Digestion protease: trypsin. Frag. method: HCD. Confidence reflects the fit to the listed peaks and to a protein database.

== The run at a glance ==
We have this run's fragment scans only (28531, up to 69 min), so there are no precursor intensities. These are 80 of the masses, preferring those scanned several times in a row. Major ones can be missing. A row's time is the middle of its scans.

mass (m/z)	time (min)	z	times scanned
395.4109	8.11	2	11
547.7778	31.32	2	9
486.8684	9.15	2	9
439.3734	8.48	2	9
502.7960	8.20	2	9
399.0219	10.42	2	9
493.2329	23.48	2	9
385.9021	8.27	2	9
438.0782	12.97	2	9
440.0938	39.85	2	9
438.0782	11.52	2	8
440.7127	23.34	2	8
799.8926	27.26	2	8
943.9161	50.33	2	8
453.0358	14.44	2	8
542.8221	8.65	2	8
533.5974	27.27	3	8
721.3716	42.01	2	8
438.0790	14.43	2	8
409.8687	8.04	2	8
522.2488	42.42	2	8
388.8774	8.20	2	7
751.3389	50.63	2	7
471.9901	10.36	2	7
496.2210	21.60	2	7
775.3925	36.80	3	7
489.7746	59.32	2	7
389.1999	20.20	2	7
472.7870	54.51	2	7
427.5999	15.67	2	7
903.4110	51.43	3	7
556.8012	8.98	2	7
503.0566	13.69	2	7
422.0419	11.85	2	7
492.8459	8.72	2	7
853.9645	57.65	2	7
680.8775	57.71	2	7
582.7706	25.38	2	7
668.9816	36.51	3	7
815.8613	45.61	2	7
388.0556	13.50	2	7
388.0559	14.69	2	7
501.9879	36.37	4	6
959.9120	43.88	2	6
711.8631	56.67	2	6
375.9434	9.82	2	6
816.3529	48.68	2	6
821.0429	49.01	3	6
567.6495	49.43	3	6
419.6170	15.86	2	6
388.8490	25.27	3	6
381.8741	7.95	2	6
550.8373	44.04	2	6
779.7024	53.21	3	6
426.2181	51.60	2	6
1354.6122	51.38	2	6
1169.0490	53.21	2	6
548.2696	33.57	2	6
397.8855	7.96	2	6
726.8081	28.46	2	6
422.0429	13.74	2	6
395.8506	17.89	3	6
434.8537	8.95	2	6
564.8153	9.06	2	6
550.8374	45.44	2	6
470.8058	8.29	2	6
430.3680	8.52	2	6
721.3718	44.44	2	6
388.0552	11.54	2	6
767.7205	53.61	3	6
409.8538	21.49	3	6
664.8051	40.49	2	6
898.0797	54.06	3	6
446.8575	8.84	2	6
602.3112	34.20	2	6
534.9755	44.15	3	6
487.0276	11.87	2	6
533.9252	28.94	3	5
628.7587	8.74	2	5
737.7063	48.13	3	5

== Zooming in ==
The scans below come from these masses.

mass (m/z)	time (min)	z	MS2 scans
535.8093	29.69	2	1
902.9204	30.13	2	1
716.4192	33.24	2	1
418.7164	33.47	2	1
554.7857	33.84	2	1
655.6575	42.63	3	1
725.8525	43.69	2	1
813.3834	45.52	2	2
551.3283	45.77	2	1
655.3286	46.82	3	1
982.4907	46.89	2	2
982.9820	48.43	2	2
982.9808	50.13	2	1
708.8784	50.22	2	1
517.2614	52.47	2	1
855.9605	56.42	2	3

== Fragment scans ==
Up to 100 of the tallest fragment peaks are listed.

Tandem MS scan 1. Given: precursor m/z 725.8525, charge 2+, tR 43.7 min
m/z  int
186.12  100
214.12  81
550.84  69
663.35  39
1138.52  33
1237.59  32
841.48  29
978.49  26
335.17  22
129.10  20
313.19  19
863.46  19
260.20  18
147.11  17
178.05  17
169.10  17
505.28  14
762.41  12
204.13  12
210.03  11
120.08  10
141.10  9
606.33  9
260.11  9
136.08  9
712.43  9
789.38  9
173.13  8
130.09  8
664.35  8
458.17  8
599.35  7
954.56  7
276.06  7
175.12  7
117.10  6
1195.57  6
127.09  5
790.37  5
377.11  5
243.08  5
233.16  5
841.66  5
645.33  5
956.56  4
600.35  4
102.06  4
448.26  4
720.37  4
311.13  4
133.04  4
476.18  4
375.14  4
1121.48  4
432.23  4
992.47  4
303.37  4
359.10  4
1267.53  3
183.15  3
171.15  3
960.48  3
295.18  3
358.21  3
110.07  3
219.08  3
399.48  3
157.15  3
Likeliest peptide: NVVC(cam)DTVGTGIMGK
ID confidence: near certain
Close rivals: -
Ion assignments:
147.11: y1
204.13: y2
335.17: y3
448.26: y4
505.28: y5
606.33: y6
663.35: y7
762.41: y8
863.46: y9
432.23: y9^2
978.49: y10
1138.52: y11
1237.59: y12
214.12: b2
313.19: b3
129.10: y1-18
130.09: y1-17
645.33: y7-18
960.48: y10-18
1121.48: y11-17
295.18: b3-18
186.12: a2
260.11: internal VC(cam)
276.06: internal C(cam)D
359.10: internal C(cam)DT-18
375.14: internal VC(cam)D
377.11: internal C(cam)DT
476.18: internal VC(cam)DT
133.04: imm C(cam)

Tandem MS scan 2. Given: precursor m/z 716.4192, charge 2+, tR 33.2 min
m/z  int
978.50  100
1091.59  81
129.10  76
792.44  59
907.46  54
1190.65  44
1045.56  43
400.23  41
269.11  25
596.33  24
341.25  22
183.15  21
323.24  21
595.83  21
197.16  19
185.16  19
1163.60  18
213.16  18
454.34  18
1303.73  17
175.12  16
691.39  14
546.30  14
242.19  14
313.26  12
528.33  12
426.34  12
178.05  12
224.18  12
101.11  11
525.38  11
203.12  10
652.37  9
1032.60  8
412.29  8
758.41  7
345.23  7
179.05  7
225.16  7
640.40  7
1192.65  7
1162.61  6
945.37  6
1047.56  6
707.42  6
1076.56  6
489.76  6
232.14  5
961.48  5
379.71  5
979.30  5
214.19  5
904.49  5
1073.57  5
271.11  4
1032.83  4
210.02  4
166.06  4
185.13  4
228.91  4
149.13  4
Likeliest peptide: KLVIADTYKPAGR
ID confidence: near certain
Close rivals: -
Ion assignments:
175.12: y1
232.14: y2
400.23: y4
528.33: y5
691.39: y6
792.44: y7
907.46: y8
978.50: y9
489.76: y9^2
1091.59: y10
546.30: y10^2
1190.65: y11
595.83: y11^2
1303.73: y12
652.37: y12^2
242.19: b2
341.25: b3
454.34: b4
525.38: b5
640.40: b6
1032.60: b9
961.48: y9-17
1073.57: y10-18
224.18: b2-18
225.16: b2-17
323.24: b3-18
101.11: a1
214.19: a2
313.26: a3
426.34: a4
707.42: precursor-18^2
185.13: internal IA
185.16: internal LV-28
213.16: internal LV
596.33: y11^2+i

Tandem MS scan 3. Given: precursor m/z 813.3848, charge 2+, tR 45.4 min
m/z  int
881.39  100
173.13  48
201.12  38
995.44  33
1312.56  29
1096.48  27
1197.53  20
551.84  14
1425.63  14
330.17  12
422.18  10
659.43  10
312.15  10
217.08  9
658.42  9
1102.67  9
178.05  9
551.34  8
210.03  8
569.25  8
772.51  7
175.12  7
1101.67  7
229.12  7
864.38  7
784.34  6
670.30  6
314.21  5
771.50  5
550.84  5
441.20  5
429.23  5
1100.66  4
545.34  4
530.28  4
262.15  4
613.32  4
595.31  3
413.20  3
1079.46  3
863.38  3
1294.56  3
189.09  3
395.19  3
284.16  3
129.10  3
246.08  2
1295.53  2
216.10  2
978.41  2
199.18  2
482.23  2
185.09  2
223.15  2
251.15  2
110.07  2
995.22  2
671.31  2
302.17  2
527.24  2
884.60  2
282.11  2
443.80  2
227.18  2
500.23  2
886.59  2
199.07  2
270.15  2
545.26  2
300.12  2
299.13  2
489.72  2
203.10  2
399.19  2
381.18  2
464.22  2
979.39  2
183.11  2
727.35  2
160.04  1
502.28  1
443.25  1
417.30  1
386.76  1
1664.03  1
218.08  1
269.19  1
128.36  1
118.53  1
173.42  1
Likeliest peptide: SILDTTNPNTFC(cam)SR
ID confidence: near certain
Close rivals: -
Ion assignments:
175.12: y1
262.15: y2
422.18: y3
569.25: y4
670.30: y5
784.34: y6
881.39: y7
441.20: y7^2
995.44: y8
1096.48: y9
1197.53: y10
1312.56: y11
1425.63: y12
201.12: b2
314.21: b3
429.23: b4
530.28: b5
863.38: y7-18
978.41: y8-17
1079.46: y9-17
1294.56: y11-18
1295.53: y11-17
183.11: b2-18
613.32: b6-18
173.13: a2
185.09: internal TT-18
189.09: internal DT-28
199.07: internal DT-18
199.18: internal IL-28
203.10: internal TT
216.10: internal TN
217.08: internal DT
227.18: internal IL
229.12: internal LD
312.15: internal LDT-18
330.17: internal LDT

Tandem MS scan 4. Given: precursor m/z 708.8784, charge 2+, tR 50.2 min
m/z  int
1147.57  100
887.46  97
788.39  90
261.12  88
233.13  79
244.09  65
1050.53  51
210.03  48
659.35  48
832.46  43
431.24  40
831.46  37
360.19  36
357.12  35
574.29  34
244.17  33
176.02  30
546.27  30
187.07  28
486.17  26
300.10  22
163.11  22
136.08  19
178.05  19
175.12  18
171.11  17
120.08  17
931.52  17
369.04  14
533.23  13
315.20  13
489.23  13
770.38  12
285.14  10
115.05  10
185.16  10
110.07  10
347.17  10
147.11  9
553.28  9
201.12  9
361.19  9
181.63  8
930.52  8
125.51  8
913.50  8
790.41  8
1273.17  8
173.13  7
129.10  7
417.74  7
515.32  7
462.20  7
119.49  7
Likeliest peptide: LGVPYVELDAQGR
ID confidence: near certain
Close rivals: -
Ion assignments:
175.12: y1
431.24: y4
546.27: y5
659.35: y6
788.39: y7
887.46: y8
1050.53: y9
1147.57: y10
574.29: y10^2
171.11: b2
770.38: y7-18
187.07: internal DA
233.13: internal PY-28
261.12: internal PY
360.19: internal VPY
489.23: internal PYVE
136.08: imm Y

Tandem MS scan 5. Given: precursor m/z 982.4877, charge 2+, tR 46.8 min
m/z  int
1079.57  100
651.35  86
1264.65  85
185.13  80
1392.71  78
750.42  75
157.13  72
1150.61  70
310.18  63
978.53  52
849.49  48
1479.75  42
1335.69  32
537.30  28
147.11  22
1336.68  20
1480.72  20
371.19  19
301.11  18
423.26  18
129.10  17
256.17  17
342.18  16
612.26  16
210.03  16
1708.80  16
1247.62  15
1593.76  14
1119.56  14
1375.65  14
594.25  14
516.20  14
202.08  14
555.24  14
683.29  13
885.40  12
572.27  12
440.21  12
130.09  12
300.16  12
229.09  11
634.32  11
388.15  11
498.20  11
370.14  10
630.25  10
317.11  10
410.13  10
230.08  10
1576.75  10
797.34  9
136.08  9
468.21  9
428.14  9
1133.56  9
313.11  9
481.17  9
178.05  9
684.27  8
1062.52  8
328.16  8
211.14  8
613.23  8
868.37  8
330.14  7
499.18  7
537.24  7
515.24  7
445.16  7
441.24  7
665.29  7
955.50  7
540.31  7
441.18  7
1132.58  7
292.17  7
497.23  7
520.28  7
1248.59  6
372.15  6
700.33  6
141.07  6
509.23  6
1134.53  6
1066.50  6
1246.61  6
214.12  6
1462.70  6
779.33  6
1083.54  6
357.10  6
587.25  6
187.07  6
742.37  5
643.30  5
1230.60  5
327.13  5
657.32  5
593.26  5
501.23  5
Likeliest peptide: ALADNSGANATEVVNNIYK
ID confidence: near certain
Close rivals: -
Ion assignments:
147.11: y1
310.18: y2
423.26: y3
537.30: y4
651.35: y5
750.42: y6
849.49: y7
978.53: y8
1079.57: y9
1150.61: y10
1264.65: y11
1335.69: y12
1392.71: y13
1479.75: y14
185.13: b2
256.17: b3
371.19: b4
572.27: b6
700.33: b8
885.40: b10
129.10: y1-18
130.09: y1-17
292.17: y2-18
520.28: y4-17
634.32: y5-17
1247.62: y11-17
1576.75: y15-17
468.21: b5-17
555.24: b6-17
612.26: b7-17
797.34: b9-17
868.37: b10-17
157.13: a2
187.07: internal AD
202.08: internal NS
214.12: internal VN
229.09: internal NN
230.08: internal DN
300.16: internal LAD
301.11: internal ADN
317.11: internal DNS
328.16: internal VNN
330.14: internal NSGA
342.18: internal NNI
388.15: internal ADNS
441.24: internal VNNI
136.08: imm Y

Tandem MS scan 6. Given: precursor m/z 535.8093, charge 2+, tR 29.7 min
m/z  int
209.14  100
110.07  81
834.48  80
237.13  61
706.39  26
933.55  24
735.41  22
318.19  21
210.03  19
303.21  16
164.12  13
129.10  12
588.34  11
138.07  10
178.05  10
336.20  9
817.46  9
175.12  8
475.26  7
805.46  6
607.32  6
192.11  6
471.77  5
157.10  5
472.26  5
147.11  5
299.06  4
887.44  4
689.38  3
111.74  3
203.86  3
Likeliest peptide: HVVFIGDRK
ID confidence: near certain
Close rivals: -
Ion assignments:
147.11: y1
303.21: y2
475.26: y4
588.34: y5
735.41: y6
834.48: y7
933.55: y8
237.13: b2
336.20: b3
129.10: y1-18
817.46: y7-17
318.19: b3-18
209.14: a2
110.07: imm H

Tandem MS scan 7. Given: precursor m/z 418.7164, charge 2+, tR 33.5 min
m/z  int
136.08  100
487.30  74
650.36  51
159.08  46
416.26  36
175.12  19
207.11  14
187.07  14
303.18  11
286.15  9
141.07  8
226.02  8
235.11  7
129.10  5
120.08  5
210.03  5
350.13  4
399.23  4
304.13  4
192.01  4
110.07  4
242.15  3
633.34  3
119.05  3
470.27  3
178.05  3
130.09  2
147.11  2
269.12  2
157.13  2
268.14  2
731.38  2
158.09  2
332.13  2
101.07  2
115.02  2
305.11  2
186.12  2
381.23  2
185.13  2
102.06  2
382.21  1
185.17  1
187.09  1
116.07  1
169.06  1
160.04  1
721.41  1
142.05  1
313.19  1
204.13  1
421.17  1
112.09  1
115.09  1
Likeliest peptide: DAYALQR
ID confidence: near certain
Close rivals: -
Ion assignments:
175.12: y1
303.18: y2
416.26: y3
487.30: y4
650.36: y5
187.07: b2
350.13: b3
421.17: b4
158.09: y1-17
286.15: y2-17
399.23: y3-17
470.27: y4-17
633.34: y5-17
169.06: b2-18
332.13: b3-18
159.08: a2
157.13: internal AL-28
185.13: internal AL
207.11: internal AY-28
235.11: internal AY
242.15: internal LQ
313.19: internal ALQ
101.07: imm Q
112.09: imm R-17
136.08: imm Y

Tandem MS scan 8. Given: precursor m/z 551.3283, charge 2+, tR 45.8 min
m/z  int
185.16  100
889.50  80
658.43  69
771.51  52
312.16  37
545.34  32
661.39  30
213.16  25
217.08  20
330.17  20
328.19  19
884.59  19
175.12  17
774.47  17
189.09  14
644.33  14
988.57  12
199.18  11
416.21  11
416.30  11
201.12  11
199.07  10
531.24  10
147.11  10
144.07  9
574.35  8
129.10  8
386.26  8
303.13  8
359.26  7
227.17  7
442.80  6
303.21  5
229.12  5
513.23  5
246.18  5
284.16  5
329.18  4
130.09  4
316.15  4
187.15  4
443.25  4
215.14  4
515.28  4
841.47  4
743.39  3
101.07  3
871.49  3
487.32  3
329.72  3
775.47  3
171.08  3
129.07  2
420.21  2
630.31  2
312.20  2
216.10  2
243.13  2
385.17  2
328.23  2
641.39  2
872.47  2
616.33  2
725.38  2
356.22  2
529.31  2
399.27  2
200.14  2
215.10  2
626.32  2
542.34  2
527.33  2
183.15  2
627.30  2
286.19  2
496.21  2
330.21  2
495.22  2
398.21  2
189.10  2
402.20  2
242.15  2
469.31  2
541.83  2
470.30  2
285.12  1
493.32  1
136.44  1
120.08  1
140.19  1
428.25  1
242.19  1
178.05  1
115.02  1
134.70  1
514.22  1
Likeliest peptide: LVDISSQLVK
ID confidence: near certain
Close rivals: -
Ion assignments:
147.11: y1
246.18: y2
359.26: y3
487.32: y4
574.35: y5
661.39: y6
774.47: y7
889.50: y8
988.57: y9
213.16: b2
328.19: b3
743.39: b7
129.10: y1-18
130.09: y1-17
469.31: y4-18
470.30: y4-17
871.49: y8-18
872.47: y8-17
725.38: b7-18
185.16: a2
285.12: internal SSQ-18
303.13: internal SSQ
316.15: internal DIS
329.18: internal SQL
416.21: internal ISSQ
428.25: internal SQLV
101.07: imm Q
Likely also present: DTLLLELKR, charge 2, m/z 550.84; its peaks: y1 175.12, b2 217.08, y2 303.21, b3 330.17, y3 416.30, b4 443.25, y4 545.34, y5 658.43, y6 771.51, y7 884.59

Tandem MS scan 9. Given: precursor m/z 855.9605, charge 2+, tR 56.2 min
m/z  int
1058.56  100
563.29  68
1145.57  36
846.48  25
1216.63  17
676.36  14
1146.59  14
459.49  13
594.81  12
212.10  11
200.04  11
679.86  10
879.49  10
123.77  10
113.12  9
Likeliest peptide: ASLAYGIERPTYITR
ID confidence: toss-up
Close rivals: -
Ion assignments:
563.29: b6
676.36: b7
1058.56: b10
594.81: y10-17^2

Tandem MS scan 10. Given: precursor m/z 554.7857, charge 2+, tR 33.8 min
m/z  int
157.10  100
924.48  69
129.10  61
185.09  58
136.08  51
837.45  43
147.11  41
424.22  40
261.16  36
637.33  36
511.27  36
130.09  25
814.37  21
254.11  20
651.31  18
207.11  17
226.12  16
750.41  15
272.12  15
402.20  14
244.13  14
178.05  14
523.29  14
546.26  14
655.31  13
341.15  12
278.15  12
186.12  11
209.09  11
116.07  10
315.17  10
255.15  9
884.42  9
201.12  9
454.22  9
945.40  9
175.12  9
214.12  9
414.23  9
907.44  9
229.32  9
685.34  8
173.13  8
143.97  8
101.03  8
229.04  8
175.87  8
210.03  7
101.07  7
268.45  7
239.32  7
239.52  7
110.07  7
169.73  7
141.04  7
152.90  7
Likeliest peptide: SPSSLNVYNK
ID confidence: near certain
Close rivals: -
Ion assignments:
147.11: y1
261.16: y2
424.22: y3
523.29: y4
637.33: y5
750.41: y6
837.45: y7
924.48: y8
511.27: y9^2
185.09: b2
272.12: b3
685.34: b7
129.10: y1-18
130.09: y1-17
907.44: y8-17
254.11: b3-18
341.15: b4-18
454.22: b5-18
157.10: a2
244.13: a3
546.26: precursor-17^2
173.13: internal SL-28
186.12: internal NV-28
201.12: internal SL
214.12: internal NV
315.17: internal SLN
402.20: internal SSLN
136.08: imm Y

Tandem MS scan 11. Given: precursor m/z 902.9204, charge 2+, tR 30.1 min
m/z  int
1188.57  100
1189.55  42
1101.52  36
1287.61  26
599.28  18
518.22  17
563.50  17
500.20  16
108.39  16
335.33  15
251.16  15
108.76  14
Likeliest peptide: VDSSEVSSNSTLHEGTR
ID confidence: very likely
Close rivals: -
Ion assignments:
599.28: y5
1101.52: y10
1188.57: y11
1287.61: y12
518.22: b5
500.20: b5-18

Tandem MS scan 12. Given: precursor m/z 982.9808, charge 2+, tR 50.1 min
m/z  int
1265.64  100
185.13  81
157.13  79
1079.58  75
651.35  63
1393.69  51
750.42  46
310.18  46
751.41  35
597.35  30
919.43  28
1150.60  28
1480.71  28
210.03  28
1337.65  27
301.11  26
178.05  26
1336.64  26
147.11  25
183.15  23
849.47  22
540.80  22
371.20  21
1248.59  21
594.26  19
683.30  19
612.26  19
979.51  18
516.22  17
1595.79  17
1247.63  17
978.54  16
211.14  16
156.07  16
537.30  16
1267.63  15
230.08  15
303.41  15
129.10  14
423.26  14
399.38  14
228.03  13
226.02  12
Relative to scan 5, the neutral mass is about 0.99 Da heavier. The peaks in common include that scan's y3, y4, y5, y6, y7, y8, y9 and y10. Moved by the same mass: that scan's y11 to 1265.64, y13 to 1393.69, y14 to 1480.71.
Likeliest peptide: ALADNSGAN(deam)ATEVVNNIYK
ID confidence: near certain
Close rivals: -
Ion assignments:
147.11: y1
310.18: y2
423.26: y3
537.30: y4
651.35: y5
750.42: y6
849.47: y7
978.54: y8
1079.58: y9
1150.60: y10
1265.64: y11
1393.69: y13
1480.71: y14
185.13: b2
371.20: b4
129.10: y1-18
1247.63: y11-18
612.26: b7-17
683.30: b8-17
157.13: a2
230.08: internal DN
301.11: internal ADN

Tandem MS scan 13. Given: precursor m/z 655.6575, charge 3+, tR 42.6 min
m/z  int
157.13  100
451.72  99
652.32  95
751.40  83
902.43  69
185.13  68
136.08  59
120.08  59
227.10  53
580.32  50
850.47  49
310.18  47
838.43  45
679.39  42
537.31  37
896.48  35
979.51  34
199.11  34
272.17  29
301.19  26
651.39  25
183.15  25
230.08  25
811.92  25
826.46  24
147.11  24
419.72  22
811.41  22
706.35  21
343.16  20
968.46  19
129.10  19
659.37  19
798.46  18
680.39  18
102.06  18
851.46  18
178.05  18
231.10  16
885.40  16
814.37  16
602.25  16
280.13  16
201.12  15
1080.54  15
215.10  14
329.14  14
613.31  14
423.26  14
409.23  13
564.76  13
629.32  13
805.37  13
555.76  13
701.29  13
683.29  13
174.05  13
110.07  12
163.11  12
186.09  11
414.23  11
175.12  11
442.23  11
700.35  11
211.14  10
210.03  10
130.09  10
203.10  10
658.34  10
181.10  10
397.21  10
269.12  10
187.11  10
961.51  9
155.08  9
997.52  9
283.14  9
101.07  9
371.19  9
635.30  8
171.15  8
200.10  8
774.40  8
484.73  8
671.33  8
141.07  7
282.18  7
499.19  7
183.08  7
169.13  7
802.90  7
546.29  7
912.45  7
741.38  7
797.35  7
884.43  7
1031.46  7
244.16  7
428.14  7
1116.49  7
Same neutral mass as scan 12, in a different charge state, but 8 min earlier. A modification may sit on another residue here, which would move the fragments between the two sites. Recurring here: scan 12's b2, b4, y1, y2, y3 and y4.
Likeliest peptide: ALADNSGANATEVVN(deam)NIYK
ID confidence: very likely
Close rivals: ALADNSGANATEVVNN(deam)IYK (long shot)
Ion assignments (top candidate):
147.11: y1
310.18: y2
423.26: y3
537.31: y4
652.32: y5
751.40: y6
850.47: y7
979.51: y8
1080.54: y9
185.13: b2
371.19: b4
814.37: b9
885.40: b10
129.10: y1-18
130.09: y1-17
635.30: y5-17
961.51: y8-18
683.29: b8-17
797.35: b9-17
968.46: b11-18
157.13: a2
329.14: internal VN(deam)N
343.16: internal N(deam)NI
442.23: internal VN(deam)NI
102.06: imm E
136.08: imm Y

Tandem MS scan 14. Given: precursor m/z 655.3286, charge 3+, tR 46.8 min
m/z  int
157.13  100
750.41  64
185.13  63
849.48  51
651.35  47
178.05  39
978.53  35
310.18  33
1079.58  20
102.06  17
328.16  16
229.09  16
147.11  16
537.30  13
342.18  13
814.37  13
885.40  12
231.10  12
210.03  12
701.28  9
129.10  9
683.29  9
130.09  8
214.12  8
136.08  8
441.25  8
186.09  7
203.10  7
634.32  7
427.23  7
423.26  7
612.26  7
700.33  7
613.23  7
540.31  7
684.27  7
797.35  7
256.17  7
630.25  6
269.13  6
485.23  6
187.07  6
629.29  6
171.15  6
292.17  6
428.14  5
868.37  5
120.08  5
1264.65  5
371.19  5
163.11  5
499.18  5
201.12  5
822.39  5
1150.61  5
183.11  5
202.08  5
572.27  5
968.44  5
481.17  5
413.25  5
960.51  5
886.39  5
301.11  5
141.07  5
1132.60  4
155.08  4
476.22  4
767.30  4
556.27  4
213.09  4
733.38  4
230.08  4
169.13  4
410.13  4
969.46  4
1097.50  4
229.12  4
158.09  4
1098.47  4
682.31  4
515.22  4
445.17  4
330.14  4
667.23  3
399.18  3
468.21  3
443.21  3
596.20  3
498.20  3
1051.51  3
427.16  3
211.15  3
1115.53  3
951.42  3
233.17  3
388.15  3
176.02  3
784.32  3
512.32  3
Same neutral mass as scan 5, in a different charge state and at about the same time. Shared peaks include that scan's y4, y5, y6, y7, y8, y9, y10 and y11.
Likeliest peptide: ALADNSGANATEVVNNIYK
ID confidence: near certain
Close rivals: -
Ion assignments:
147.11: y1
310.18: y2
423.26: y3
537.30: y4
651.35: y5
750.41: y6
849.48: y7
978.53: y8
1079.58: y9
1150.61: y10
1264.65: y11
185.13: b2
256.17: b3
371.19: b4
485.23: b5
572.27: b6
629.29: b7
700.33: b8
814.37: b9
885.40: b10
129.10: y1-18
130.09: y1-17
292.17: y2-18
634.32: y5-17
733.38: y6-17
960.51: y8-18
1132.60: y10-18
468.21: b5-17
612.26: b7-17
682.31: b8-18
683.29: b8-17
797.35: b9-17
968.44: b11-18
1098.47: b12-17
157.13: a2
158.09: internal AN-28
186.09: internal AN
187.07: internal AD
201.12: internal EV-28
202.08: internal NS
203.10: internal TE-28
213.09: internal TE-18
214.12: internal VN
229.09: internal NN
229.12: internal EV
230.08: internal DN
231.10: internal TE
301.11: internal ADN
328.16: internal VNN
330.14: internal NSGA
342.18: internal NNI
388.15: internal ADNS
427.23: internal VVNN
441.25: internal VNNI
102.06: imm E
136.08: imm Y

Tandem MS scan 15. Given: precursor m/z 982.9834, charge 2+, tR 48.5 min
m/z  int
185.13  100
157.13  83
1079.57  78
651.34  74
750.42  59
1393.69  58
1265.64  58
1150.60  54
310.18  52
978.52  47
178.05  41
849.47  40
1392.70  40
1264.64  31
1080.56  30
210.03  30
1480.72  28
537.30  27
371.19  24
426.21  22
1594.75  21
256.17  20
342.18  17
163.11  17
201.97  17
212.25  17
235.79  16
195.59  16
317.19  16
The same neutral mass as scan 13, in a different charge state, but 6 min later. A modification may sit on another residue here, which would move the fragments between the two sites. Recurring here: that scan's b2, b4, y2 and y4.
Likeliest peptide: ALADNSGAN(deam)ATEVVNNIYK
ID confidence: near certain
Close rivals: -
Ion assignments:
310.18: y2
537.30: y4
651.34: y5
750.42: y6
849.47: y7
978.52: y8
1079.57: y9
1150.60: y10
1265.64: y11
1393.69: y13
1480.72: y14
1594.75: y15
185.13: b2
256.17: b3
371.19: b4
157.13: a2
342.18: internal NNI

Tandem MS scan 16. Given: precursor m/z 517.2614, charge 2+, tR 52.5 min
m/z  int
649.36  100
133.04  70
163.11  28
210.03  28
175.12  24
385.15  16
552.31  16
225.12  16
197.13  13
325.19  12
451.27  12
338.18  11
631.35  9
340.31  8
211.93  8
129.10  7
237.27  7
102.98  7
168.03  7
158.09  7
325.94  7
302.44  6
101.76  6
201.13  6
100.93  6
Likeliest peptide: (pyro)-QLC(cam)PTLYR
ID confidence: near certain
Close rivals: -
Ion assignments:
175.12: y1
338.18: y2
451.27: y3
552.31: y4
649.36: y5
325.19: y5^2
225.12: b2
385.15: b3
158.09: y1-17
631.35: y5-18
197.13: a2
133.04: imm C(cam)

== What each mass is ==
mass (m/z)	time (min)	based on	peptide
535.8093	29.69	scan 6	HVVFIGDRK
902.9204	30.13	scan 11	VDSSEVSSNSTLHEGTR
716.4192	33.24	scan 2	KLVIADTYKPAGR
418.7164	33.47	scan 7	DAYALQR
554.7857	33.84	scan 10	SPSSLNVYNK
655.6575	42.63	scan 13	ALADNSGANATEVVN(deam)NIYK (site uncertain)
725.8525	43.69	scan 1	NVVC(cam)DTVGTGIMGK
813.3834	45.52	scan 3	SILDTTNPNTFC(cam)SR
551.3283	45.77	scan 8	LVDISSQLVK
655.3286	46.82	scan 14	ALADNSGANATEVVNNIYK
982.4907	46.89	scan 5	ALADNSGANATEVVNNIYK
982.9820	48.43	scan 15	ALADNSGAN(deam)ATEVVNNIYK
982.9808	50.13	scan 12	ALADNSGAN(deam)ATEVVNNIYK
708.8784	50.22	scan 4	LGVPYVELDAQGR
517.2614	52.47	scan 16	(pyro)-QLC(cam)PTLYR
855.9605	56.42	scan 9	ASLAYGIERPTYITR (uncertain)